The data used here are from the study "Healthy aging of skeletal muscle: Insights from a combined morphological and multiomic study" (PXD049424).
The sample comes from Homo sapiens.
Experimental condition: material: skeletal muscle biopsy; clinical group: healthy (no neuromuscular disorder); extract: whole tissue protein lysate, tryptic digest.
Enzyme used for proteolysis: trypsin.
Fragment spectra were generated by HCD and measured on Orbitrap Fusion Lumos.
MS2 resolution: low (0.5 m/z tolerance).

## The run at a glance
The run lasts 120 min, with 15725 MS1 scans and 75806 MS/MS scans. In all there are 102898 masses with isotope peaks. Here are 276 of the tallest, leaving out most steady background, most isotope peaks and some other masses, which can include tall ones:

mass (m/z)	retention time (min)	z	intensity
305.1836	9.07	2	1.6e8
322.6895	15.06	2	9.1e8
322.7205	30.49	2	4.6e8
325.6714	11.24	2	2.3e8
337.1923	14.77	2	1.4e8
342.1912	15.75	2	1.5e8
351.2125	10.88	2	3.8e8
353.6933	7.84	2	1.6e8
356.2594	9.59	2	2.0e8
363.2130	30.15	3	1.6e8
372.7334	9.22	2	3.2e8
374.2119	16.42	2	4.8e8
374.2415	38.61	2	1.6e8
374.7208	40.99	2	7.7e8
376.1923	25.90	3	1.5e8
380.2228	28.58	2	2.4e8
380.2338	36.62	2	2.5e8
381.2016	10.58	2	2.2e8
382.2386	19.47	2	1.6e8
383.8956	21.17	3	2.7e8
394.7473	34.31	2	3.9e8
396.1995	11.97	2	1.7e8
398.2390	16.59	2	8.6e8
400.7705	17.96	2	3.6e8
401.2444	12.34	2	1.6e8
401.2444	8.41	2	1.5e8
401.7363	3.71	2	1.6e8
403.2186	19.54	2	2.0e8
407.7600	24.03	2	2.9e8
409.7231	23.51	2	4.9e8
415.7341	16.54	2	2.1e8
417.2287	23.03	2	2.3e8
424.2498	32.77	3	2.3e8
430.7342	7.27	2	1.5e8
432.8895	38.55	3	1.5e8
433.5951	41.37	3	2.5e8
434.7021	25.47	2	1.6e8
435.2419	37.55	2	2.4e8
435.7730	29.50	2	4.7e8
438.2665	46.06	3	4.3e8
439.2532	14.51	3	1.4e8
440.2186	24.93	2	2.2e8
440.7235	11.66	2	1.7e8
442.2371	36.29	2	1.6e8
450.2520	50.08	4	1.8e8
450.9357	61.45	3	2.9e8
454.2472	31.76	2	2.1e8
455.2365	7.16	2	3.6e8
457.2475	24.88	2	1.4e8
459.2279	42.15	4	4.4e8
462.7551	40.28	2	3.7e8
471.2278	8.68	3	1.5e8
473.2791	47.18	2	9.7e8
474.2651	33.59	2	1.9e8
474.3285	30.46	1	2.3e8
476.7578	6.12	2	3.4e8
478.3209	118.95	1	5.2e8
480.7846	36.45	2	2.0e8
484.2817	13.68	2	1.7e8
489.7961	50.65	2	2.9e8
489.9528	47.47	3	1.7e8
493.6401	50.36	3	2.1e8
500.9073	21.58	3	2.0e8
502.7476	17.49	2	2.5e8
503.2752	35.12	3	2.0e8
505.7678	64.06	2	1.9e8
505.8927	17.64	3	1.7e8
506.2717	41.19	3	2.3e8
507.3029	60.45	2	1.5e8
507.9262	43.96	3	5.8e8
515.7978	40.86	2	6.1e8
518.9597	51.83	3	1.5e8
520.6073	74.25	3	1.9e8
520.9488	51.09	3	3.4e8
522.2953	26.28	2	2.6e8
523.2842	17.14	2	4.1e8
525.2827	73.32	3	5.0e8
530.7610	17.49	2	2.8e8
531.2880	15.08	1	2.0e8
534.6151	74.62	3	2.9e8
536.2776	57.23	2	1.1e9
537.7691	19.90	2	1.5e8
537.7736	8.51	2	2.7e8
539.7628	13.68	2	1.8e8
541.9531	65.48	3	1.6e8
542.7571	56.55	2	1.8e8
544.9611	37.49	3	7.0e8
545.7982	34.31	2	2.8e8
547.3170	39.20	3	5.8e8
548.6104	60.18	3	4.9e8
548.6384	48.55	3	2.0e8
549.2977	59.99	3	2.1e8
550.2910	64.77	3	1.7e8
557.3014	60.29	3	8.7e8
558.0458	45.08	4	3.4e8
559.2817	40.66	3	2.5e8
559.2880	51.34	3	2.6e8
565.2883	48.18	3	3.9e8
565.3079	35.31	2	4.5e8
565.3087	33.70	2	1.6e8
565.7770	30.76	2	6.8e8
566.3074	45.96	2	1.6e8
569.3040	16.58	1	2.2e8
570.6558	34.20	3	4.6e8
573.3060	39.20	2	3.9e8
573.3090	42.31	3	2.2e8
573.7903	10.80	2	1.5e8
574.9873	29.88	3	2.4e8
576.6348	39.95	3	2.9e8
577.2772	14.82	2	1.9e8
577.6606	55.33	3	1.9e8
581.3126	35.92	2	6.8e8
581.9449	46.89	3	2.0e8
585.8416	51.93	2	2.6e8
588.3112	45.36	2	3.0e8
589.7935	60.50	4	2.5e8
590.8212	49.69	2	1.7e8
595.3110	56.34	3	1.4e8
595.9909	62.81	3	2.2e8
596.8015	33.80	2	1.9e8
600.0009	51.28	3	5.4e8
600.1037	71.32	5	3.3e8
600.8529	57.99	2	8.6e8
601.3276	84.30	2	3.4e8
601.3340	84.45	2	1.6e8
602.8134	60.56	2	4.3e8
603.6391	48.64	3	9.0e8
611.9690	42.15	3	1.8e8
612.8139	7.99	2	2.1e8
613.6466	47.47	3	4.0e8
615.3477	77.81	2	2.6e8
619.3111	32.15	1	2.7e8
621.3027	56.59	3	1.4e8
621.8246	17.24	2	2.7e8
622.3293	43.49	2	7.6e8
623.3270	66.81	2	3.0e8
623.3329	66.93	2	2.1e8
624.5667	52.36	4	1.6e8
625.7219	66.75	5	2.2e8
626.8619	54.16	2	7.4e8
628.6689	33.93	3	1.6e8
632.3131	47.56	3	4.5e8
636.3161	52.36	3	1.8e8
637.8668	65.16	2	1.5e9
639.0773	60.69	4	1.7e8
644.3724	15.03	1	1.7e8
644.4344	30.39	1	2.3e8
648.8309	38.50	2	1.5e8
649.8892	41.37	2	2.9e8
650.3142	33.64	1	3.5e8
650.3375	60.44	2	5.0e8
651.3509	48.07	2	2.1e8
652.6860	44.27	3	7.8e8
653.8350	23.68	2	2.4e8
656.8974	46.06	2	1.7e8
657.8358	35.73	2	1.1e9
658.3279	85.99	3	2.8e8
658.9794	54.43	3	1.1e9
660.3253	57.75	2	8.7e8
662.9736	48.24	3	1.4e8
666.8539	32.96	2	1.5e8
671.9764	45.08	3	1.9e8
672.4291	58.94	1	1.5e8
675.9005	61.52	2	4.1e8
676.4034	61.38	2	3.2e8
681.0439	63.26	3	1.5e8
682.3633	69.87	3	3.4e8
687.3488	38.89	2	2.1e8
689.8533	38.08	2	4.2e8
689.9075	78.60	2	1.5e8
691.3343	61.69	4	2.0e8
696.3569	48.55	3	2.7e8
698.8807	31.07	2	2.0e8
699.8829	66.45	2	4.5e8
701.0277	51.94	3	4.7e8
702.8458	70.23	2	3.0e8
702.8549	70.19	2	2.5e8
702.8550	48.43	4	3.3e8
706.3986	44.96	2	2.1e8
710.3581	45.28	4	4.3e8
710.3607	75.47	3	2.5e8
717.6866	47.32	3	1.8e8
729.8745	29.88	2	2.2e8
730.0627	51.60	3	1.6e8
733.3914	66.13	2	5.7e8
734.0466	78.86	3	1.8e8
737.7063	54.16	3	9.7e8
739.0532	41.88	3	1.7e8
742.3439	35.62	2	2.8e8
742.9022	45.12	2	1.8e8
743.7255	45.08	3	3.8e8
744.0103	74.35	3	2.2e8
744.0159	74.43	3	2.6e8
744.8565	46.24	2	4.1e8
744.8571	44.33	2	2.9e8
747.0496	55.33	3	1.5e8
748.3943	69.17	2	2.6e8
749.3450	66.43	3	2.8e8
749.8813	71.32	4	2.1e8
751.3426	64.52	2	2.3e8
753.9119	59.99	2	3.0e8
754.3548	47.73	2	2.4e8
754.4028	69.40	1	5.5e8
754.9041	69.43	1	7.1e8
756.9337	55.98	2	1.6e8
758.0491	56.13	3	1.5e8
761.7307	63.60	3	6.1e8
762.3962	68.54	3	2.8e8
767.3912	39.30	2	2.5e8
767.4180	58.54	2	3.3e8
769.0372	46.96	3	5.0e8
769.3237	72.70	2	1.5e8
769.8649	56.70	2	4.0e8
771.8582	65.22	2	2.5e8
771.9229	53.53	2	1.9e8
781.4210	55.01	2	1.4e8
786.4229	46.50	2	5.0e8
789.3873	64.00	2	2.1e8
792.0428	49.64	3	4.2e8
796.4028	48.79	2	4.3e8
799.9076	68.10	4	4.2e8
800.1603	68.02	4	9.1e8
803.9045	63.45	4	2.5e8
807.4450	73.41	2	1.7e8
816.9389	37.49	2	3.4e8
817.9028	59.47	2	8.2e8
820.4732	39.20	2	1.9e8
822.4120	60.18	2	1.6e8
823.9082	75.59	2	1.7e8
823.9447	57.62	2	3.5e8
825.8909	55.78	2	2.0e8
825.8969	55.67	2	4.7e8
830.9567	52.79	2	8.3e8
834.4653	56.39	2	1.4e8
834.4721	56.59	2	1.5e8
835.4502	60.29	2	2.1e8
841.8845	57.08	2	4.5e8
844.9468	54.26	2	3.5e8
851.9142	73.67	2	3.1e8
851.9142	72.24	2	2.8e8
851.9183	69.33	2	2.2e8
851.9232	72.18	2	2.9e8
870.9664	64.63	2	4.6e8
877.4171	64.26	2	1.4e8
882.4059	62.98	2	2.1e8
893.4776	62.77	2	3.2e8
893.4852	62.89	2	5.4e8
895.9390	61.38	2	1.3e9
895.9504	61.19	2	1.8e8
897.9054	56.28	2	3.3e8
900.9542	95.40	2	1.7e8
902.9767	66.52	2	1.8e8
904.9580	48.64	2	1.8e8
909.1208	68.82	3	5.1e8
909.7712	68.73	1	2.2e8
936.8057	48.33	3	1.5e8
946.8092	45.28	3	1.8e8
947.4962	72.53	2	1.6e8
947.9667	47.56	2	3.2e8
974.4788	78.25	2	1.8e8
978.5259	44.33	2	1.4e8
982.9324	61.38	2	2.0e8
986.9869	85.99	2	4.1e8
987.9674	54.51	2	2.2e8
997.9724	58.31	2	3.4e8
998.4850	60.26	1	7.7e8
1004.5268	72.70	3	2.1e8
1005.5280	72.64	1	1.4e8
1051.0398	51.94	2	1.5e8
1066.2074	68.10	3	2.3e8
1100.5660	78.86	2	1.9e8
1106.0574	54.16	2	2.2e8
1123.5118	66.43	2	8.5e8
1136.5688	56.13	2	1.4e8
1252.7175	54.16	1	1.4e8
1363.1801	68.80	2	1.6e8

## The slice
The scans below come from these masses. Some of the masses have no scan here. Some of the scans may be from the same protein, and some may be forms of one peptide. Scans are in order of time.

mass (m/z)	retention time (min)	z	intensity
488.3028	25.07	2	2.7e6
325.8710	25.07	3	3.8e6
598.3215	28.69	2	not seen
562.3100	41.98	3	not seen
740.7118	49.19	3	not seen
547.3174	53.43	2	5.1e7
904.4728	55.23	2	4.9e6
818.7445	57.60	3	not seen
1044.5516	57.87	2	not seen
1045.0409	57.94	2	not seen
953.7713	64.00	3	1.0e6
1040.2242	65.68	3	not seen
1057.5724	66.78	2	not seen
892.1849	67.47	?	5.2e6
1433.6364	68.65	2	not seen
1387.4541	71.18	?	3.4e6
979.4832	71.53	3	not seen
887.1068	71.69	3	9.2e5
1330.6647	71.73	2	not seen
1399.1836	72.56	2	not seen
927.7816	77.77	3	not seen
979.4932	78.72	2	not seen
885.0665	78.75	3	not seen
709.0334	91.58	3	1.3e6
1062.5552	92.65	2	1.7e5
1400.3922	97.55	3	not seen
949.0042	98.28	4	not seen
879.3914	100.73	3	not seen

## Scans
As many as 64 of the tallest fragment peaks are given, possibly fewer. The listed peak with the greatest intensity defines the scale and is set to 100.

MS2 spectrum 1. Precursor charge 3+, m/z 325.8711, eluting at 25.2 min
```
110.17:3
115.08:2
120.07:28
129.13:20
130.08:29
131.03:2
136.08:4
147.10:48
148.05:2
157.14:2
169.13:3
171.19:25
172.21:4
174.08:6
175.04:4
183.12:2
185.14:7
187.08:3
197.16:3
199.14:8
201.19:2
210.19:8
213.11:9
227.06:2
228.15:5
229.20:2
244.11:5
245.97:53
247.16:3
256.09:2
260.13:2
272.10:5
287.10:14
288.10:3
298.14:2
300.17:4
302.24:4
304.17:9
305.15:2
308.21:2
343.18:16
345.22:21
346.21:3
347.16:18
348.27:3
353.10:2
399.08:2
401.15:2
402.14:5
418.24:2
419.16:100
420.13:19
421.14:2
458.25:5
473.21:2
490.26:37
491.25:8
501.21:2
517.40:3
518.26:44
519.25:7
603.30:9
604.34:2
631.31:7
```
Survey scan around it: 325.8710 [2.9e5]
Assignments: F immonium at 120.07 | y1-H2O+ at 129.13 | y1-NH3+ at 130.08 | y1+ at 147.10 | b3++ at 210.19 | y2-H2O+ at 228.15 | y2+ at 245.97 | b2-NH3+ at 287.10 | b2+ at 304.17 | y3+ at 345.22 | b3-H2O+ at 401.15 | b3-NH3+ at 402.14 | b3+ at 419.16 | b3+ 13C at 420.13 | y4+ at 458.25 | b4+ at 518.26 | b4+ 13C at 519.25 | b5+ at 631.31
Peptide candidates:
1. FRDVIVVK	secure
Source protein: Titin (TTN, Q8WZ42)

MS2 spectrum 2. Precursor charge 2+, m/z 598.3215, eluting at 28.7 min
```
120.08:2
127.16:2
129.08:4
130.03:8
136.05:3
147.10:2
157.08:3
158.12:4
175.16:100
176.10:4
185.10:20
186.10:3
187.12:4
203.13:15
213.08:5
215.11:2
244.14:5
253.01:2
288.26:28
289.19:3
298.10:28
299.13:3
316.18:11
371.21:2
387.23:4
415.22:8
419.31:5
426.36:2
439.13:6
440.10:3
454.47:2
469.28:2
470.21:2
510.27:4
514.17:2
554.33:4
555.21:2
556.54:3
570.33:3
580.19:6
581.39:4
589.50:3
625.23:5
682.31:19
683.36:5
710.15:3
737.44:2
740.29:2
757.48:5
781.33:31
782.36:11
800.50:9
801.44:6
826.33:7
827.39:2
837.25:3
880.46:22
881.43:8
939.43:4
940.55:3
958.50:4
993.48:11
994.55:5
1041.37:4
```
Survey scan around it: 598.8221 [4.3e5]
Assignments: y1-H2O+ at 157.08 | y1-NH3+ at 158.12 | y1+ at 175.16 | b2-H2O+ at 185.10 | b2+ at 203.13 | y2+ or a3+ at 288.26 | b3-H2O+ at 298.10 | b3+ at 316.18 | a4+ at 387.23 | b4+ at 415.22 | y3+ at 439.13 | y4+ at 554.33 | y5+ at 682.31 | y5+ 13C at 683.36 | b7+ at 757.48 | y6+ at 781.33 | y6+ 13C at 782.36 | y7+ at 880.46 | y7+ 13C at 881.43 | y8+ at 993.48 | y8+ 13C at 994.55
Peptide candidates:
1. TTLVVKDC(triox)IR	probable
Source protein: Titin (TTN, Q8WZ42)

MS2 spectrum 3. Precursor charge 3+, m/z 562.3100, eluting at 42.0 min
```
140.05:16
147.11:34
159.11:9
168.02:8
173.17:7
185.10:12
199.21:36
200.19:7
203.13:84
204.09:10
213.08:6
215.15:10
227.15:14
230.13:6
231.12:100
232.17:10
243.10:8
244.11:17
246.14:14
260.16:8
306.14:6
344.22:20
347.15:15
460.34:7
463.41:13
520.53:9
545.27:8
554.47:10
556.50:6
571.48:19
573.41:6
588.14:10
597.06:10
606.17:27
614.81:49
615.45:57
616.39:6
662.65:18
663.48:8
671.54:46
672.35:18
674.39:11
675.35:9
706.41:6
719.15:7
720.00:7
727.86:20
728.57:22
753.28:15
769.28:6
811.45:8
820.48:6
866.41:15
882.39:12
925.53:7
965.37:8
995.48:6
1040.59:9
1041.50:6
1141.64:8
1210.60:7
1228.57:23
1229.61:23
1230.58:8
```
Assignments: y1+ at 147.11 | a2+ at 203.13 | b2-H2O+ at 213.08 | b2+ at 231.12 | y2+ at 246.14 | b3+ at 344.22 | y3+ at 347.15 | y4+ at 460.34 | y8++ at 463.41 | y10++ at 571.48 | y5+ at 573.41 | y11++ at 614.81 | y12++ at 671.54 | y6+ at 674.39 | y13++ at 727.86 | y7+ at 811.45 | y8+ at 925.53 | y9+ at 1040.59 | y9+ 13C at 1041.50 | y10+ at 1141.64 | y11-H2O+ at 1210.60 | y11+ at 1228.57 | y11+ 13C at 1229.61
Peptide candidates:
1. TEIISTDNHTLLTVK	secure
Source protein: Titin (TTN, Q8WZ42)

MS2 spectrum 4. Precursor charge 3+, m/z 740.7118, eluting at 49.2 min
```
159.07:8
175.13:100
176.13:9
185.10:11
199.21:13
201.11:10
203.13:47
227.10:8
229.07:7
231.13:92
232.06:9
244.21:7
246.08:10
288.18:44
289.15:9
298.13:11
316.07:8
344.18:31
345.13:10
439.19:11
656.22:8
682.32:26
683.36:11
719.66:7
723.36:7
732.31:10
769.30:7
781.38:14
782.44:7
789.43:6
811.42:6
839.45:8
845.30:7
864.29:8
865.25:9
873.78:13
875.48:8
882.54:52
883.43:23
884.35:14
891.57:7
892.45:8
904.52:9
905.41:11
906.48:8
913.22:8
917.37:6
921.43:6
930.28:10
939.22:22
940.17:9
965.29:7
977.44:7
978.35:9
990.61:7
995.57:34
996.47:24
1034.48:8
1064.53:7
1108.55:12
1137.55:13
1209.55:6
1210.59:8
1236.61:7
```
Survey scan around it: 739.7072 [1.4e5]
Compared with scan 3, this peptide measures about 535.21 Da heavier. The peaks in common include scan 3's b2+ and b3+. Shifted by that mass, divided by the ion's charge: that scan's y1+ to 682.32 (y5+ here), y2+ to 781.38 (y6+ here), y5+ to 1108.55 (y9+ here), y6+ to 1209.55 (y10+ here), y12++ to 939.22 (y16++ here).
Assignments: y1+ at 175.13 | a2+ at 203.13 | b2+ at 231.13 | y2+ at 288.18 | b3+ at 344.18 | y3+ at 439.19 | y5+ at 682.32 | y5+ 13C at 683.36 | y6+ at 781.38 | y6+ 13C at 782.44 | y15++ or y7+ at 882.54 | b16++ at 891.57 | y16++ at 939.22 | y8-H2O+ at 977.44 | y8+ or y17++ at 995.57 | y9+ at 1108.55 | y10+ at 1209.55
Peptide candidates:
1. TEIISTDNHTLLTVKDC(triox)IR	probable
Source protein: Titin (TTN, Q8WZ42)

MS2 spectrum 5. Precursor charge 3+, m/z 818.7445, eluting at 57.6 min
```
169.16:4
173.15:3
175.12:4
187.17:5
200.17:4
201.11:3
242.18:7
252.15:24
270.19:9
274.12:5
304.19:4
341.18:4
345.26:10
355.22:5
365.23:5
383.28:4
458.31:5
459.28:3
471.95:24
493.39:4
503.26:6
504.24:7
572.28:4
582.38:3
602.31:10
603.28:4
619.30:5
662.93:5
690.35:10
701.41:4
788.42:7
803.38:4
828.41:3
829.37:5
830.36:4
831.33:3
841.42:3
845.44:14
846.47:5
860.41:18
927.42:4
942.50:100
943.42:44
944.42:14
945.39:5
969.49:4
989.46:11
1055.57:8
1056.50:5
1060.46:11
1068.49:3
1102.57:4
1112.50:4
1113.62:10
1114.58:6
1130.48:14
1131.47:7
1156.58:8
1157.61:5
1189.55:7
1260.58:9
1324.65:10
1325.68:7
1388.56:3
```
Assignments: y1+ at 175.12 | y4++ at 252.15 | b2+ at 274.12 | y2+ at 304.19 | b3+ at 345.26 | b4+ at 458.31 | y9++ at 471.95 | y4+ at 503.26 | b5+ at 572.28 | y5+ at 602.31 | y5+ 13C at 603.28 | y13++ at 662.93 | y6+ at 701.41 | y8+ at 845.44 | y8+ 13C at 846.47 | y9+ at 942.50 | y9+ 13C at 943.42 | y10+ at 1055.57 | y10+ 13C at 1056.50 | b11-H2O+ at 1112.50 | b11-NH3+ at 1113.62 | b11-NH3+ 13C at 1114.58 | b11+ at 1130.48 | b11+ 13C at 1131.47 | y11+ at 1156.58 | y11+ 13C at 1157.61 | y13+ at 1324.65 | y13+ 13C at 1325.68
Peptide candidates:
1. IC(cam)AINSEGVGEPATLPGSVVAQER	secure
Source protein: Titin (TTN, Q8WZ42)

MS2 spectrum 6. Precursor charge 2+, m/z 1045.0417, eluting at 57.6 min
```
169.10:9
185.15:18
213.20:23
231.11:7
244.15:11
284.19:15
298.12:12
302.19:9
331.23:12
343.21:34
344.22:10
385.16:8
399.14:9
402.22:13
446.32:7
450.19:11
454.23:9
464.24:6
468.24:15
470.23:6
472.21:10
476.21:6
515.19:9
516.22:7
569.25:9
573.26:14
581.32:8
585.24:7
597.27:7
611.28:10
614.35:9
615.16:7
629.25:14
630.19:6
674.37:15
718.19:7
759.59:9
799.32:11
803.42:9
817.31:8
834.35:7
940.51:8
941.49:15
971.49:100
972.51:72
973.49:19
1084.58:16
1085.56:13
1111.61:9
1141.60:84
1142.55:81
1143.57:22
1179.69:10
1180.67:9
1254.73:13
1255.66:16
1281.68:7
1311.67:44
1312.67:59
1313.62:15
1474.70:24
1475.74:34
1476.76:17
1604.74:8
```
Assignments: a2+ at 185.15 | b2+ at 213.20 | b3+ at 284.19 | y3+ at 343.21 | y4-H2O+ at 454.23 | b5-NH3+ at 468.24 | y4+ at 472.21 | y5+ at 573.26 | b6-NH3+ at 597.27 | b6+ at 614.35 | y6+ at 674.37 | y7+ at 803.42 | b8-NH3+ at 817.31 | b8+ at 834.35 | y9+ at 971.49 | y9+ 13C at 972.51 | y10+ at 1084.58 | y10+ 13C at 1085.56 | y11+ at 1141.60 | y12+ at 1254.73 | y13+ at 1311.67 | y14+ at 1474.70
Peptide candidates:
1. VLASNEYGIGLPAETTEPVK at M+1	outside chance
2. VLASN(deam)EYGIGLPAETTEPVK	outside chance
Deamidation and a 13C precursor both add about 1 Da.
Source protein: Titin (TTN, Q8WZ42), if the peptide is right

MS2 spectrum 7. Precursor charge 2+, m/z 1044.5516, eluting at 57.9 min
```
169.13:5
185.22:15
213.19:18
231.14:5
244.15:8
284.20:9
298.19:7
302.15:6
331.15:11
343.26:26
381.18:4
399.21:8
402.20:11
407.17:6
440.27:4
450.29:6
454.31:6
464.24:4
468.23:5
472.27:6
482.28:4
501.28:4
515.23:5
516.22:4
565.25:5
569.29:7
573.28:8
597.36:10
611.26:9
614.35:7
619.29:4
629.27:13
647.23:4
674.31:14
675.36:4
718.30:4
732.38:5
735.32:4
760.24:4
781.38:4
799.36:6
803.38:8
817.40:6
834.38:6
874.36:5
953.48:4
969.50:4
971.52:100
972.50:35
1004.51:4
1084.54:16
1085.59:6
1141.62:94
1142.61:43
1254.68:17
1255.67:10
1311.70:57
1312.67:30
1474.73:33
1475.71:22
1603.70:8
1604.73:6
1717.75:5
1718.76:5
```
Assignments: a2+ at 185.22 | b2+ at 213.19 | b3+ at 284.20 | y3+ at 343.26 | y4-H2O+ at 454.31 | b5-NH3+ at 468.23 | y4+ at 472.27 | y5+ at 573.28 | b6-NH3+ at 597.36 | b6+ at 614.35 | y6+ at 674.31 | y6+ 13C at 675.36 | b7-NH3+ at 760.24 | y7+ at 803.38 | b8-NH3+ at 817.40 | b8+ at 834.38 | y8+ at 874.36 | y9-H2O+ at 953.48 | y9+ at 971.52 | y9+ 13C at 972.50 | b10+ at 1004.51 | y10+ at 1084.54 | y10+ 13C at 1085.59 | y11+ at 1141.62 | y11+ 13C at 1142.61 | y12+ at 1254.68 | y12+ 13C at 1255.67 | y13+ at 1311.70 | y13+ 13C at 1312.67 | y14+ at 1474.73 | y14+ 13C at 1475.71 | y15+ at 1603.70 | y15+ 13C at 1604.73
Peptide candidates:
1. VLASNEYGIGLPAETTEPVK	secure
Source protein: Titin (TTN, Q8WZ42)

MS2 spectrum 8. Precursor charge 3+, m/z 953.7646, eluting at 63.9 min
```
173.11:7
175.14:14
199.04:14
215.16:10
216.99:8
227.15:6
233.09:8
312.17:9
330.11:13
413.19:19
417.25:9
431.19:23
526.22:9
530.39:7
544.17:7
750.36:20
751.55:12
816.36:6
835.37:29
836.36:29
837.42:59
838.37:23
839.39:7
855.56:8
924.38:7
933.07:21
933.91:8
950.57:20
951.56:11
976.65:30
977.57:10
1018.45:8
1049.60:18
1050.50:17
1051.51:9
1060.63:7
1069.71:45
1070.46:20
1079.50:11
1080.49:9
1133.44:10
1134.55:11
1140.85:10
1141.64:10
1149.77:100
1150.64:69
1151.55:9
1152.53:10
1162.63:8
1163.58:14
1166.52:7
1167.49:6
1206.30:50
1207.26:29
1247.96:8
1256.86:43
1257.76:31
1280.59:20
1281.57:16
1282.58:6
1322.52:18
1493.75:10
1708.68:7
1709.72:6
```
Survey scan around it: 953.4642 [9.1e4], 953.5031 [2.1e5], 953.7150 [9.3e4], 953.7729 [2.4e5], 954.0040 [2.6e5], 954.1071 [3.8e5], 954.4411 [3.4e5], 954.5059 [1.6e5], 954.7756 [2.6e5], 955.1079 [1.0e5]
Assignments: y1+ at 175.14 | b2-H2O+ at 199.04 | b2+ at 216.99 | b3-H2O+ at 330.11 | y3+ at 417.25 | b4-H2O+ at 431.19 | y4+ at 530.39 | b5-H2O+ at 544.17 | y6+ at 750.36 | y6+ 13C at 751.55 | y7+ at 837.42 | y7+ 13C at 838.37 | y17++ at 933.07 | y8+ at 950.57 | y8+ 13C at 951.56 | y18++ at 976.65 | y19-H2O++ at 1060.63 | y19++ at 1069.71 | y9+ at 1079.50 | y9+ 13C at 1080.49 | b9-H2O+ at 1133.44 | b9-NH3+ at 1134.55 | y20++ at 1149.77 | y10+ at 1166.52 | y21++ at 1206.30 | y22++ at 1256.86 | y12+ at 1280.59 | y12+ 13C at 1281.57 | y23++ at 1322.52 | y16+ at 1708.68 | y16+ 13C at 1709.72
Peptide candidates:
1. ESMTLC(cam)WSRPESDGGSEISGYIIER	probable
Source protein: Titin (TTN, Q8WZ42)

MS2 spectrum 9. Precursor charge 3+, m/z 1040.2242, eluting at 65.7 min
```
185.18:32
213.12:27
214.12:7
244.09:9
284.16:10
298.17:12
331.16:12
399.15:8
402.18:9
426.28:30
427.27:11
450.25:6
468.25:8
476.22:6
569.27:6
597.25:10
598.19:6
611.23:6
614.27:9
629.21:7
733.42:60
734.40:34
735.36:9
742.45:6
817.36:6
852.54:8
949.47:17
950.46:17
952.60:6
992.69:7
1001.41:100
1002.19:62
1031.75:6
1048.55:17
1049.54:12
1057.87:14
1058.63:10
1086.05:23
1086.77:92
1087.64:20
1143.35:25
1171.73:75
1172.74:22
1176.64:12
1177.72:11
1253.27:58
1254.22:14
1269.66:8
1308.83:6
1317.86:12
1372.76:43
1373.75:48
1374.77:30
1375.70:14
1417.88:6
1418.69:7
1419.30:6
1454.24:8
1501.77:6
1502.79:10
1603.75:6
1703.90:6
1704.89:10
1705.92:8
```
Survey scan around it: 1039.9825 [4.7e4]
Assignments: a2+ at 185.18 | b2+ at 213.12 | b3+ at 284.16 | y4+ at 426.28 | y4+ 13C at 427.27 | b5-NH3+ at 468.25 | b6-NH3+ at 597.25 | b6+ at 614.27 | y7+ at 733.42 | y7+ 13C at 734.40 | b8-NH3+ at 817.36 | y16++ at 852.54 | y9+ at 949.47 | y18++ at 952.60 | y19++ at 1001.41 | y10+ at 1048.55 | y10+ 13C at 1049.54 | y20++ at 1057.87 | y21++ at 1086.05 | y11+ at 1176.64 | y11+ 13C at 1177.72 | y13+ at 1372.76 | y27++ at 1417.88 | y14+ at 1501.77 | y16+ at 1703.90
Peptide candidates:
1. VLASNEYGIGLPAETTEPVKVSEPPLPPGR at M+1	outside chance
Source protein: Titin (TTN, Q8WZ42), if the peptide is right

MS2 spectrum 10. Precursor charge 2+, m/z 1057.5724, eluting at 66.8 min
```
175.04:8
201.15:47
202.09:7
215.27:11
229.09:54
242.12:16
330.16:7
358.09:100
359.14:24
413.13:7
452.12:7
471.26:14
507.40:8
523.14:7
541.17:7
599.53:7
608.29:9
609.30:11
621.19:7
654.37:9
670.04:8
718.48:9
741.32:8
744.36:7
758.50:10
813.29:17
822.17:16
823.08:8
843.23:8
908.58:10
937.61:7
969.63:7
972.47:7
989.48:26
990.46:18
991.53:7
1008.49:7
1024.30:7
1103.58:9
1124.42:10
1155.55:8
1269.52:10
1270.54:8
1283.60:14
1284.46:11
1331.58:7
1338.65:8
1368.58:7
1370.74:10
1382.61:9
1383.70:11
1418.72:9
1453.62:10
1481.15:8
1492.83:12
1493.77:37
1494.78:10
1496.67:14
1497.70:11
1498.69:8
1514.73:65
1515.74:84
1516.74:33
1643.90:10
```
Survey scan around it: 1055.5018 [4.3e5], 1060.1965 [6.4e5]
Assignments: a2+ at 201.15 | b2+ at 229.09 | a3+ at 330.16 | b3+ at 358.09 | b3+ 13C at 359.14 | b4+ at 471.26 | y4+ at 507.40 | y5+ at 608.29 | y14++ at 822.17 | y8-NH3+ at 972.47 | y8+ at 989.48 | y8+ 13C at 990.46 | b12+ at 1368.58 | y13-H2O+ at 1496.67 | y13+ at 1514.73
Peptide candidates:
1. DIEIKPSVELPFHTFNVK at M+1	favoured
2. DIEIKPSVELPFHTFN(deam)VK	outside chance
Deamidation and a 13C precursor both add about 1 Da.
Source protein: Titin (TTN, Q8WZ42)

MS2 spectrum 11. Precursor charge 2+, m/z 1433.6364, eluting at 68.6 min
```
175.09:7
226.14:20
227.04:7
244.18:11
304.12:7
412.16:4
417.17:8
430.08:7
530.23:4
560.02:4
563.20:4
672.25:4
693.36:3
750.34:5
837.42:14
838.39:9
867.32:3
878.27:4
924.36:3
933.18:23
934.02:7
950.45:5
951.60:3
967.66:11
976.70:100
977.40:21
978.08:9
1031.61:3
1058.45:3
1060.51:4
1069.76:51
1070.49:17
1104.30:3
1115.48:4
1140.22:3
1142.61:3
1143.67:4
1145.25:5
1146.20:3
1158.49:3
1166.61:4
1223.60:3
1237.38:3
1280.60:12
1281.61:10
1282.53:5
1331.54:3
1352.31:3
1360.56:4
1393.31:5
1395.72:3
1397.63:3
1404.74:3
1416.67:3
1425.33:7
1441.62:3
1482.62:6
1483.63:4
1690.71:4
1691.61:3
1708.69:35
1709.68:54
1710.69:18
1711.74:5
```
Against scan 8, this peptide measures about 6.99 Da heavier. Shared peaks include that scan's y7+, y8+, y10+, y12+, y16+, y17++, y18++ and y19++.
Assignments: y1+ at 175.09 | y2+ at 304.12 | y3+ at 417.17 | y4+ at 530.23 | y5+ at 693.36 | y6+ at 750.34 | y7+ at 837.42 | y7+ 13C at 838.39 | y17++ at 933.18 | y8+ at 950.45 | y8+ 13C at 951.60 | y18-H2O++ at 967.66 | y18++ at 976.70 | y19++ at 1069.76 | b9+ at 1158.49 | y10+ at 1166.61 | y11+ at 1223.60 | b10-H2O+ at 1237.38 | y12+ at 1280.60 | y12+ 13C at 1281.61 | y13+ at 1395.72 | y14+ at 1482.62 | y14+ 13C at 1483.63 | y16-H2O+ at 1690.71 | y16-H2O+ 13C at 1691.61 | y16+ at 1708.69
Peptide candidates:
1. ESM(ox)TLC(triox)WSRPESDGGSEISGYIIER	favoured
Source protein: Titin (TTN, Q8WZ42), if the peptide is right

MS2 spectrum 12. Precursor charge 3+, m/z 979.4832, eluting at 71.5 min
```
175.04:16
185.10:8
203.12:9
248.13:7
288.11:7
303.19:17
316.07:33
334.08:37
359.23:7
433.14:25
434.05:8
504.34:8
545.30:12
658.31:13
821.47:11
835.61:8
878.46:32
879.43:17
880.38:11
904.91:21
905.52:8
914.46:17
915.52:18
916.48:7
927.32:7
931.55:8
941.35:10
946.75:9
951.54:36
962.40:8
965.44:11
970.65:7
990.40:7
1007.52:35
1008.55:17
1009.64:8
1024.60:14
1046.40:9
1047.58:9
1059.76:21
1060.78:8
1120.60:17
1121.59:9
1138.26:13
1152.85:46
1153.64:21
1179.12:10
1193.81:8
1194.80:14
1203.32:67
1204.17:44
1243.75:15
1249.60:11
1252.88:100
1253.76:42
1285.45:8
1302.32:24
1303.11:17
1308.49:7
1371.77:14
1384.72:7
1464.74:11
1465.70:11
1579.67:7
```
Assignments: y1+ or a2+ at 175.04 | b2-H2O+ at 185.10 | b2+ at 203.12 | y2+ at 303.19 | b3-H2O+ at 316.07 | b3+ at 334.08 | b4+ at 433.14 | b4+ 13C at 434.05 | y8++ at 504.34 | y4+ at 545.30 | y5+ at 658.31 | y6+ at 821.47 | y7+ at 878.46 | y7+ 13C at 879.43 | y25+++ at 941.35 | b18++ at 965.44 | y8-NH3+ at 990.40 | y8+ at 1007.52 | y8+ 13C at 1008.55 | b9+ at 1046.40 | y19++ at 1059.76 | y9+ at 1120.60 | y9+ 13C at 1121.59 | y20++ at 1152.85 | y21++ at 1203.32 | y22-H2O++ at 1243.75 | y10+ at 1249.60 | y22++ or b23++ at 1252.88 | y23++ at 1302.32 | y13+ at 1464.74 | y13+ 13C at 1465.70 | y14+ at 1579.67
Peptide candidates:
1. DSMVVTWARPVDDGGTEIEGYILEKR	secure
Source protein: Titin (TTN, Q8WZ42)

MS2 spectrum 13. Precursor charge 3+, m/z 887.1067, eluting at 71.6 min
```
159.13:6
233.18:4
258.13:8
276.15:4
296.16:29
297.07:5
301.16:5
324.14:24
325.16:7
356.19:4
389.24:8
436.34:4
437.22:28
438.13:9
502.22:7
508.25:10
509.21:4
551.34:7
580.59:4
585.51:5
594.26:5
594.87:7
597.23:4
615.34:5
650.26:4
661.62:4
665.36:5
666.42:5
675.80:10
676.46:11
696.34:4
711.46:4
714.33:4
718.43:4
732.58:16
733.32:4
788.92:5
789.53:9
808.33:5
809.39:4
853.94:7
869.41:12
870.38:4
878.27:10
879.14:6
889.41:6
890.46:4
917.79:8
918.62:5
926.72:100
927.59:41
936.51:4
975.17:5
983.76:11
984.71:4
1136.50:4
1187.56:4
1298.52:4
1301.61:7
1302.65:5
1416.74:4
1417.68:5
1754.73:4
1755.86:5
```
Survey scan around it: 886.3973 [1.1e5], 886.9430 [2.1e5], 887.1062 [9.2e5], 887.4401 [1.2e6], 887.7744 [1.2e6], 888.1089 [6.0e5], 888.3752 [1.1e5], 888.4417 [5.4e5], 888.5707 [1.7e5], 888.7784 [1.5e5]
Assignments: W immonium at 159.13 | y2-H2O+ at 258.13 | y2+ at 276.15 | a2+ at 296.16 | b2+ at 324.14 | y3+ at 389.24 | b3+ at 437.22 | b3+ 13C at 438.13 | b4+ at 508.25 | b4+ 13C at 509.21 | y10++ at 594.26 | y5+ at 665.36 | b6+ at 808.33 | y16-NH3++ or y16-H2O++ at 869.41 | y16++ at 878.27 | y7+ at 889.41 | y7+ 13C at 890.46 | y17++ at 926.72 | y18++ at 983.76 | y10+ at 1187.56 | y12+ at 1301.61 | y12+ 13C at 1302.65 | y13+ at 1416.74
Peptide candidates:
1. C(cam)YLAWNPPLQDGGANISHYIIEK	secure
Source protein: Titin (TTN, Q8WZ42)

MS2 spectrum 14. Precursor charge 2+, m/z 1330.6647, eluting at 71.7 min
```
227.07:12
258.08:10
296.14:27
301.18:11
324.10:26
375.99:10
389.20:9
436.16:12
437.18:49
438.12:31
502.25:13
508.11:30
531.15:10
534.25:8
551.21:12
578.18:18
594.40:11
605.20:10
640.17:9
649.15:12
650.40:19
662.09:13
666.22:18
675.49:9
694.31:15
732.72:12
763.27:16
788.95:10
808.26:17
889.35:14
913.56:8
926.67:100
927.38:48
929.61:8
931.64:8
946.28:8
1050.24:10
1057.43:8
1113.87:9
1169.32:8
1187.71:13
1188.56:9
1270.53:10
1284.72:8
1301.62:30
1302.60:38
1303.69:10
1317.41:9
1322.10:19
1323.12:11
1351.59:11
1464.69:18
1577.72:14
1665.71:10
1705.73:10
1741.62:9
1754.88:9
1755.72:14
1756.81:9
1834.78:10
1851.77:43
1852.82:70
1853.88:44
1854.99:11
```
Assignments: y2-H2O+ at 258.08 | a2+ at 296.14 | b2+ at 324.10 | y3+ at 389.20 | b3+ at 437.18 | y4+ at 502.25 | b4+ at 508.11 | a5+ at 666.22 | b5+ at 694.31 | b6+ at 808.26 | y7+ at 889.35 | y17++ at 926.67 | b17++ at 929.61 | y10+ at 1187.71 | y10+ 13C at 1188.56 | y12+ at 1301.62 | y16+ at 1754.88 | y17-NH3+ at 1834.78 | y17+ at 1851.77
Peptide candidates:
1. C(cam)YLAWNPPLQDGGANISHYIIEK at M+1	probable
Source protein: Titin (TTN, Q8WZ42)

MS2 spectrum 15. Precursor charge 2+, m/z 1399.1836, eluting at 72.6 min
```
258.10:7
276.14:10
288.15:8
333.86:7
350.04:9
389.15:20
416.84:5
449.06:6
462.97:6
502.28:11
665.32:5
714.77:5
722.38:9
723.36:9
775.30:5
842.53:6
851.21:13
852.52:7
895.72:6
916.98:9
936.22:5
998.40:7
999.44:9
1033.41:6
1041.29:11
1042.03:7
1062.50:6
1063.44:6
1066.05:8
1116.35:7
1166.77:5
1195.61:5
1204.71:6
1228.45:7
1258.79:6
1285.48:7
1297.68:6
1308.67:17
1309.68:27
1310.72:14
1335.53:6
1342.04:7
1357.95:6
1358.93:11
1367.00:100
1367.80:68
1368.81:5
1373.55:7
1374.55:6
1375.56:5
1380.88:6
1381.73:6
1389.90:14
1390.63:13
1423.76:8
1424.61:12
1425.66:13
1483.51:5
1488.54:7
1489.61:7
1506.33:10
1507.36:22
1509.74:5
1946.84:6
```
Assignments: y2-H2O+ at 258.10 | y2+ at 276.14 | b3+ at 350.04 | y3+ at 389.15 | b4+ at 449.06 | y4+ at 502.28 | y5+ at 665.32 | y6+ at 722.38 | b17++ at 916.98 | b9+ at 1062.50 | y23++ at 1297.68 | y12+ at 1308.67 | b12+ at 1373.55 | b12+ 13C at 1374.55 | precursor-H2O++ at 1389.90 | precursor-NH3++ at 1390.63 | y13+ at 1423.76 | b13+ at 1488.54 | b13+ 13C at 1489.61
Peptide candidates:
1. DSM(ox)VVTWARPVDDGGTEIEGYILEK at M+1	secure
Source protein: Titin (TTN, Q8WZ42)

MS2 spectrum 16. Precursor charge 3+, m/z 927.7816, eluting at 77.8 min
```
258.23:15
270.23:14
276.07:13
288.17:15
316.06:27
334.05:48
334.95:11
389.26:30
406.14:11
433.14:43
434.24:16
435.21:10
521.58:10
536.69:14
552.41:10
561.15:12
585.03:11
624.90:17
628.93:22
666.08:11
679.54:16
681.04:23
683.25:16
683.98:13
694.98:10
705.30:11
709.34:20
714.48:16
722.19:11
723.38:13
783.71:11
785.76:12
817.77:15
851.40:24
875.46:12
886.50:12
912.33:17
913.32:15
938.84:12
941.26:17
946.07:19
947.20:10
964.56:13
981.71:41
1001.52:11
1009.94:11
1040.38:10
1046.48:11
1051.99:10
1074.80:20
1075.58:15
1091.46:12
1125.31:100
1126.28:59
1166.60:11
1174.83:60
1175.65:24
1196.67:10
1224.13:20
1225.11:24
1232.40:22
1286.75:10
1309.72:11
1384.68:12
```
Assignments: y2+ at 276.07 | b3-H2O+ at 316.06 | b3+ at 334.05 | y3+ at 389.26 | b4+ at 433.14 | b4+ 13C at 434.24 | b12++ at 679.54 | y6-NH3+ at 705.30 | y6+ at 722.19 | y21+++ at 783.71 | y7+ at 851.40 | y17++ at 946.07 | y8+ at 964.56 | y18++ at 981.71 | b9+ at 1046.48 | y19++ at 1074.80 | y20++ at 1125.31 | y21++ at 1174.83 | b22++ at 1196.67 | y22++ at 1224.13
Peptide candidates:
1. DSMVVTWARPVDDGGTEIEGYILEK at M+1	probable
Source protein: Titin (TTN, Q8WZ42)

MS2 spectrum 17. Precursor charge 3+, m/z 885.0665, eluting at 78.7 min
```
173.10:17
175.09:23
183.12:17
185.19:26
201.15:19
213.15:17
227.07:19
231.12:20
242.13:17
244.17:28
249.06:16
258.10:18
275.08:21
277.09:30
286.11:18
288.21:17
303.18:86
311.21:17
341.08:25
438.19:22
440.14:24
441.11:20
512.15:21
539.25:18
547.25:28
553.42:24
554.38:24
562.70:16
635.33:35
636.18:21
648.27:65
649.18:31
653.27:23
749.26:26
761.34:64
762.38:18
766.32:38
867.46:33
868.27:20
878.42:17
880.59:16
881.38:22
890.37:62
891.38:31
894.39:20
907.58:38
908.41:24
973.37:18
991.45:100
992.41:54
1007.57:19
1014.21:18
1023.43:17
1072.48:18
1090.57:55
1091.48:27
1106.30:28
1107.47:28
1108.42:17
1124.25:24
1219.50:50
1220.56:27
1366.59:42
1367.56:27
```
Assignments: y1+ at 175.09 | b2-NH3+ at 258.10 | b2+ at 275.08 | y2-NH3+ at 286.11 | y2+ at 303.18 | b3+ at 438.19 | b4+ at 539.25 | y4+ at 547.25 | b10-H2O++ at 635.33 | y5+ at 648.27 | y5+ 13C at 649.18 | b5+ at 653.27 | b6-NH3+ at 749.26 | y6+ at 761.34 | y6+ 13C at 762.38 | b6+ at 766.32 | y14++ at 880.59 | y7+ at 890.37 | y7+ 13C at 891.38 | b7+ at 894.39 | y8+ at 991.45 | y8+ 13C at 992.41 | b8+ at 1023.43 | y9-H2O+ at 1072.48 | y9+ at 1090.57 | y9+ 13C at 1091.48 | y10+ at 1219.50 | y10+ 13C at 1220.56 | y11+ at 1366.59 | y11+ 13C at 1367.56
Peptide candidates:
1. C(cam)NYTNIQETYFEVTELTEDQR	secure
Source protein: Titin (TTN, Q8WZ42)

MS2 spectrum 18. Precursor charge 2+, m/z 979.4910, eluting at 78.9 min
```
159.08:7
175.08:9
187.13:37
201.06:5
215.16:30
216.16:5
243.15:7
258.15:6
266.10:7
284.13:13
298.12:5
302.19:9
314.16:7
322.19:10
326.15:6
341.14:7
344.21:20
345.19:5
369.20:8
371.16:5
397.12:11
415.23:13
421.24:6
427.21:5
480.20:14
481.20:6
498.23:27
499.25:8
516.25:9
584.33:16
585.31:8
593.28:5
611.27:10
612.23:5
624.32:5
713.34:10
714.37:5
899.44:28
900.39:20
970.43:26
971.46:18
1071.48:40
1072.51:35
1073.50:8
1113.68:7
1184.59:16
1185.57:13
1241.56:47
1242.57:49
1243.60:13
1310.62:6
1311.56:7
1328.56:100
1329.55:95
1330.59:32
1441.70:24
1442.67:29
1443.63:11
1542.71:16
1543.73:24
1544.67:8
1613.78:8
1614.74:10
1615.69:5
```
Assignments: y1+ at 175.08 | a2+ at 187.13 | b2+ at 215.16 | y2+ at 322.19 | b3-H2O+ at 326.15 | b3+ at 344.21 | b4-H2O+ at 397.12 | b4+ at 415.23 | y3+ at 421.24 | b5-H2O+ at 498.23 | b5+ at 516.25 | y4+ at 584.33 | y4+ 13C at 585.31 | y10++ at 593.28 | b6-H2O+ at 611.27 | b6-H2O+ 13C at 612.23 | y5+ at 713.34 | y5+ 13C at 714.37 | y7+ at 899.44 | y7+ 13C at 900.39 | y8+ at 970.43 | y8+ 13C at 971.46 | y9+ at 1071.48 | y10+ at 1184.59 | y10+ 13C at 1185.57 | y11+ at 1241.56 | y12-H2O+ at 1310.62 | y12-NH3+ at 1311.56 | y12+ at 1328.56 | y12+ 13C at 1329.55 | y13+ at 1441.70 | y14+ at 1542.71 | y15+ at 1613.78
Peptide candidates:
1. TLEATISGLTAGEEYVFR at M+1	uncertain
Source protein: Titin (TTN, Q8WZ42), if the peptide is right

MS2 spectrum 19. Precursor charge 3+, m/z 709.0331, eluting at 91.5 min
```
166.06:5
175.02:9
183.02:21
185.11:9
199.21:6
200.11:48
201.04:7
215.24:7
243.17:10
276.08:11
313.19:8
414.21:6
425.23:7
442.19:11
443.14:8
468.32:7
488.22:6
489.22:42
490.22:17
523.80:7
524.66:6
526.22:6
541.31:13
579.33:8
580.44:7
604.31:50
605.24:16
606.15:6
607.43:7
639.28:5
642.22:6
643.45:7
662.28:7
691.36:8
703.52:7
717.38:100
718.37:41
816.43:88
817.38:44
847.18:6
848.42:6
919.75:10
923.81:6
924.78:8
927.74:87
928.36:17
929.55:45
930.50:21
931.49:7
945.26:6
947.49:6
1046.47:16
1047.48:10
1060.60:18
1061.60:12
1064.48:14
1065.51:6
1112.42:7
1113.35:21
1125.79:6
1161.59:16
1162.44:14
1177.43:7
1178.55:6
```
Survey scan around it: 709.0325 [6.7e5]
Assignments: y1+ at 175.02 | b2-NH3+ at 183.02 | b2+ at 200.11 | y2+ at 276.08 | b3+ at 313.19 | a4+ at 414.21 | b4-NH3+ at 425.23 | b4+ at 442.19 | y4+ at 490.22 | b10-H2O++ at 523.80 | b5+ at 541.31 | y5+ at 605.24 | y5+ 13C at 606.15 | b6+ at 642.22 | y6+ at 718.37 | b8+ at 816.43 | y7+ at 817.38 | y8+ at 930.50 | y8+ 13C at 931.49 | b10-H2O+ at 1046.47 | b10-H2O+ 13C at 1047.48 | b10+ at 1064.48 | b10+ 13C at 1065.51
Peptide candidates:
1. AQIEVTSSFTMLVIDN(deam)VTR	outside chance
2. AQIEVTSSFTMLVIDNVTR at M+1	outside chance
Deamidation and a 13C precursor both add about 1 Da.
Source protein: Titin (TTN, Q8WZ42), if the peptide is right

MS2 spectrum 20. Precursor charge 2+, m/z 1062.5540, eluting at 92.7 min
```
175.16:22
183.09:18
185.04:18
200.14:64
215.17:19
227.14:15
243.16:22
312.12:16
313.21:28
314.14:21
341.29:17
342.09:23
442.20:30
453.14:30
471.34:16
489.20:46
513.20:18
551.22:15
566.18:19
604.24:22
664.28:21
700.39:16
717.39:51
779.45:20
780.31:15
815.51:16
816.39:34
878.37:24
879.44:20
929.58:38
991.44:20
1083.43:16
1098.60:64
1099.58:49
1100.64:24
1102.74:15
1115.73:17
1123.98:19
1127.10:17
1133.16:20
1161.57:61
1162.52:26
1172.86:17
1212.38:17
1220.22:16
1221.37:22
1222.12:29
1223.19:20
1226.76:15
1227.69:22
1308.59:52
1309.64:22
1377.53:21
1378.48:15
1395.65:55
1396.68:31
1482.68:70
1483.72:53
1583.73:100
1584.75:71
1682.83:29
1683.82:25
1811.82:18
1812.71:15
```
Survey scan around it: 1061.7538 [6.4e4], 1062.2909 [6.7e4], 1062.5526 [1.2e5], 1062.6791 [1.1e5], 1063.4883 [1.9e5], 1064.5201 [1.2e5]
Assignments: y1+ at 175.16 | b2-NH3+ at 183.09 | b2+ at 200.14 | b3+ at 313.21 | b4+ at 442.20 | y4+ at 489.20 | a5+ at 513.20 | y5+ at 604.24 | y6-NH3+ at 700.39 | y6+ at 717.39 | y7+ or b8+ at 816.39 | y8+ at 929.58 | y10+ at 1161.57 | y10+ 13C at 1162.52 | y11+ or b12+ at 1308.59 | y12+ at 1395.65 | y12+ 13C at 1396.68 | y13+ at 1482.68 | y13+ 13C at 1483.72 | y14+ at 1583.73 | y14+ 13C at 1584.75 | y15+ at 1682.83 | y15+ 13C at 1683.82 | y16+ at 1811.82 | y16+ 13C at 1812.71
Peptide candidates:
1. AQIEVTSSFTMLVIDNVTR	secure
Source protein: Titin (TTN, Q8WZ42)

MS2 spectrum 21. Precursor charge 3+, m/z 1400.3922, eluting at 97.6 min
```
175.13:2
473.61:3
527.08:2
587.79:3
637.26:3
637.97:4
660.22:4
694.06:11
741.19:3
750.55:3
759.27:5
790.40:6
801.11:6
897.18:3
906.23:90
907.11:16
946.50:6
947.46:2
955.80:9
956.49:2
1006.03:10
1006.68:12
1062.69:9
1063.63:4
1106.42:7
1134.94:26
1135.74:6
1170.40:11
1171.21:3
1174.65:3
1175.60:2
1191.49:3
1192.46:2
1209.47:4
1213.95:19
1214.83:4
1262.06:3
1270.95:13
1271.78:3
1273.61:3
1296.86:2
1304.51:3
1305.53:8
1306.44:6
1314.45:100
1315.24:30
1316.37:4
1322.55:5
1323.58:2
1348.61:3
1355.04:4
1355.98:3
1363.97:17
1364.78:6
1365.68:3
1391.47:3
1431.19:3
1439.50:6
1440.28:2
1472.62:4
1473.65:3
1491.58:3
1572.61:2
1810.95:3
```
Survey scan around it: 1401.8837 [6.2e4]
Assignments: y1+ at 175.13 | y11++ at 587.79 | b6+ at 660.22 | y13++ at 694.06 | y14++ at 750.55 | b7+ at 759.27 | y8+ at 790.40 | y15++ at 801.11 | y17++ at 906.23 | y9+ at 946.50 | y9+ 13C at 947.46 | y18++ at 955.80 | y19++ at 1006.03 | y20++ at 1062.69 | y21++ at 1106.42 | y22++ at 1134.94 | y23++ at 1170.40 | y11+ at 1174.65 | y11+ 13C at 1175.60 | b11-H2O+ at 1191.49 | b11+ at 1209.47 | y24++ at 1213.95 | y25++ at 1270.95 | y12+ at 1273.61 | b12-NH3+ or y26-H2O++ at 1305.53 | y26++ at 1314.45 | b12+ at 1322.55 | b12+ 13C at 1323.58 | y27++ at 1363.97 | y28++ at 1439.50 | b14+ at 1572.61 | y17+ at 1810.95
Peptide candidates:
1. EASKEDVGTYELC(triox)VSNSAGSITVPITIIVLDRPGPPGPIR	probable
Source protein: Titin (TTN, Q8WZ42)

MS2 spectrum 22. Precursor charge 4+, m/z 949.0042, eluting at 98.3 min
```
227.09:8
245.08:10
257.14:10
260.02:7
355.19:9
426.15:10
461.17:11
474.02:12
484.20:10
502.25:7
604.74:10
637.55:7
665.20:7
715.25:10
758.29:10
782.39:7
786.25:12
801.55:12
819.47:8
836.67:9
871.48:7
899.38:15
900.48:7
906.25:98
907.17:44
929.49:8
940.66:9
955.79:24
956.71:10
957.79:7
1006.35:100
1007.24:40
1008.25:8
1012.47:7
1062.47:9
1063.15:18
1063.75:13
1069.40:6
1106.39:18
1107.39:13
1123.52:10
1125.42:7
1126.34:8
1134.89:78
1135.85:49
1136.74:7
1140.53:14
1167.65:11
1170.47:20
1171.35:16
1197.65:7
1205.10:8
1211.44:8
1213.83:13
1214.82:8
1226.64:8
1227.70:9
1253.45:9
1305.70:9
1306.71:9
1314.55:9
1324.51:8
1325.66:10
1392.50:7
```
Compared with scan 21, this peptide measures about 406.17 Da lighter. The peaks in common include that scan's y18++, y19++, y20++, y21++, y22++, y23++, y24++ and y26++.
Assignments: b2-H2O+ at 227.09 | b2+ at 245.08 | y9++ at 474.02 | b5-H2O+ at 484.20 | b5+ at 502.25 | b6+ at 665.20 | y17++ at 906.25 | y9-NH3+ at 929.49 | y18++ at 955.79 | y19++ at 1006.35 | y20++ at 1063.15 | y21++ at 1106.39 | y22++ at 1134.89 | y23++ at 1170.47 | y24++ at 1213.83 | b11+ at 1253.45 | y26++ at 1314.55
Peptide candidates:
1. EDVGTYELC(cam)VSNSAGSITVPITIIVLDRPGPPGPIR	probable
Source protein: Titin (TTN, Q8WZ42)

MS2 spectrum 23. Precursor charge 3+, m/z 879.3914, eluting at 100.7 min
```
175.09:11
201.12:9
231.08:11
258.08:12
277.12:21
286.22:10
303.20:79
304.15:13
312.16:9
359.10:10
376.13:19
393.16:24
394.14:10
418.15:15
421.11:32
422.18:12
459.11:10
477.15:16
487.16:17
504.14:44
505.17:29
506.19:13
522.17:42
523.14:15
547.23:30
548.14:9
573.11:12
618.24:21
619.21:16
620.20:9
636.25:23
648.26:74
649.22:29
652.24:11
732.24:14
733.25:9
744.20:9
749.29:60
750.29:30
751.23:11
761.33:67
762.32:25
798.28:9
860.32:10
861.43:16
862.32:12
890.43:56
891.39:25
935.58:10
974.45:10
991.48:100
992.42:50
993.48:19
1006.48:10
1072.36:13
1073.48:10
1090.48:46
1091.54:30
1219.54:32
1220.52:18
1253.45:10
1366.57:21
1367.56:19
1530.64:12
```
Relative to scan 17, this peptide measures about 17.03 Da lighter. Recurring here: that scan's y4+, y5+, y6+, y7+, y8+, y9+, y10+ and y11+. Moved by the same mass: that scan's b2+ to 258.08, b3+ to 421.11, b4+ to 522.17, b6+ to 749.29, b8+ to 1006.48.
Assignments: y1+ at 175.09 | b2+ at 258.08 | y2-NH3+ at 286.22 | y2+ at 303.20 | a3+ at 393.16 | y3+ at 418.15 | b3+ at 421.11 | b3+ 13C at 422.18 | b4-H2O+ at 504.14 | b4+ at 522.17 | b4+ 13C at 523.14 | y4+ at 547.23 | y4+ 13C at 548.14 | b5-H2O+ at 618.24 | b5+ or b10++ at 636.25 | y5+ at 648.26 | y5+ 13C at 649.22 | b6-NH3+ at 732.24 | b6+ at 749.29 | b6+ 13C at 750.29 | y6+ at 761.33 | y6+ 13C at 762.32 | b7-NH3+ at 860.32 | y7+ at 890.43 | y7+ 13C at 891.39 | y15-H2O++ at 935.58 | y8-NH3+ at 974.45 | y8+ at 991.48 | y8+ 13C at 992.42 | b8+ at 1006.48 | y9+ at 1090.48 | y9+ 13C at 1091.54 | y10+ at 1219.54 | y10+ 13C at 1220.52 | b10-NH3+ at 1253.45 | y11+ at 1366.57 | y11+ 13C at 1367.56
Peptide candidates:
1. C(cam)N(-nh3)YTNIQETYFEVTELTEDQR	favoured
Source protein: Titin (TTN, Q8WZ42), if the peptide is right

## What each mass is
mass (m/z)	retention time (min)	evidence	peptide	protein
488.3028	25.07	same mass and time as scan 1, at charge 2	FRDVIVVK	TTN
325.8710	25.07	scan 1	FRDVIVVK	TTN
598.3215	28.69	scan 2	TTLVVKDC(triox)IR	TTN
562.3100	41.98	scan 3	TEIISTDNHTLLTVK	TTN
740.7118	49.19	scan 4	TEIISTDNHTLLTVKDC(triox)IR	TTN
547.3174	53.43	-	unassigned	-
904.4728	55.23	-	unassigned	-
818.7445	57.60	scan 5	IC(cam)AINSEGVGEPATLPGSVVAQER	TTN
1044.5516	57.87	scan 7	VLASNEYGIGLPAETTEPVK	TTN
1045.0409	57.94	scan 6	VLASNEYGIGLPAETTEPVK at M+1 (only a guess)	TTN, if the peptide is right
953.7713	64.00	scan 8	ESMTLC(cam)WSRPESDGGSEISGYIIER	TTN
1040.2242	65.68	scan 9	VLASNEYGIGLPAETTEPVKVSEPPLPPGR at M+1 (only a guess)	TTN, if the peptide is right
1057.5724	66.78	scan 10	DIEIKPSVELPFHTFNVK at M+1 (uncertain)	TTN
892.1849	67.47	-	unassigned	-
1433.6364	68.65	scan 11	ESM(ox)TLC(triox)WSRPESDGGSEISGYIIER (uncertain)	TTN, if the peptide is right
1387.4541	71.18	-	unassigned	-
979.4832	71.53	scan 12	DSMVVTWARPVDDGGTEIEGYILEKR	TTN
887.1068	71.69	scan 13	C(cam)YLAWNPPLQDGGANISHYIIEK	TTN
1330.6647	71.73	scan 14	C(cam)YLAWNPPLQDGGANISHYIIEK at M+1	TTN
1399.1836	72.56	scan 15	DSM(ox)VVTWARPVDDGGTEIEGYILEK at M+1	TTN
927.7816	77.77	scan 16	DSMVVTWARPVDDGGTEIEGYILEK at M+1	TTN
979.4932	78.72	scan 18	TLEATISGLTAGEEYVFR at M+1 (only a guess)	TTN, if the peptide is right
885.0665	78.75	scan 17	C(cam)NYTNIQETYFEVTELTEDQR	TTN
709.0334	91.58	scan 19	AQIEVTSSFTMLVIDN(deam)VTR (only a guess)	TTN, if the peptide is right
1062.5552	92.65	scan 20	AQIEVTSSFTMLVIDNVTR	TTN
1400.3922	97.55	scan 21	EASKEDVGTYELC(triox)VSNSAGSITVPITIIVLDRPGPPGPIR	TTN
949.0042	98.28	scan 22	EDVGTYELC(cam)VSNSAGSITVPITIIVLDRPGPPGPIR	TTN
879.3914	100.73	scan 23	C(cam)N(-nh3)YTNIQETYFEVTELTEDQR (uncertain)	TTN, if the peptide is right

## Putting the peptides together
- Scans 1, 2, 3, 4, 5, 7, 8, 10, 12, 13, 14, 15, 16, 17, 20, 21 and 22: 15 peptides of Titin (TTN, Q8WZ42). These scans cover residues 25691-25700, 25746-25768, 25843-25868, 26005-26028, 26079-26097, 26199-26218, 26317-26334, 26383-26422, 26661-26681, 26722-26729, 26763-26781 and 26924-26948 of its 34350 residues. Scans 6, 9, 11, 18, 19 and 23 may belong here too.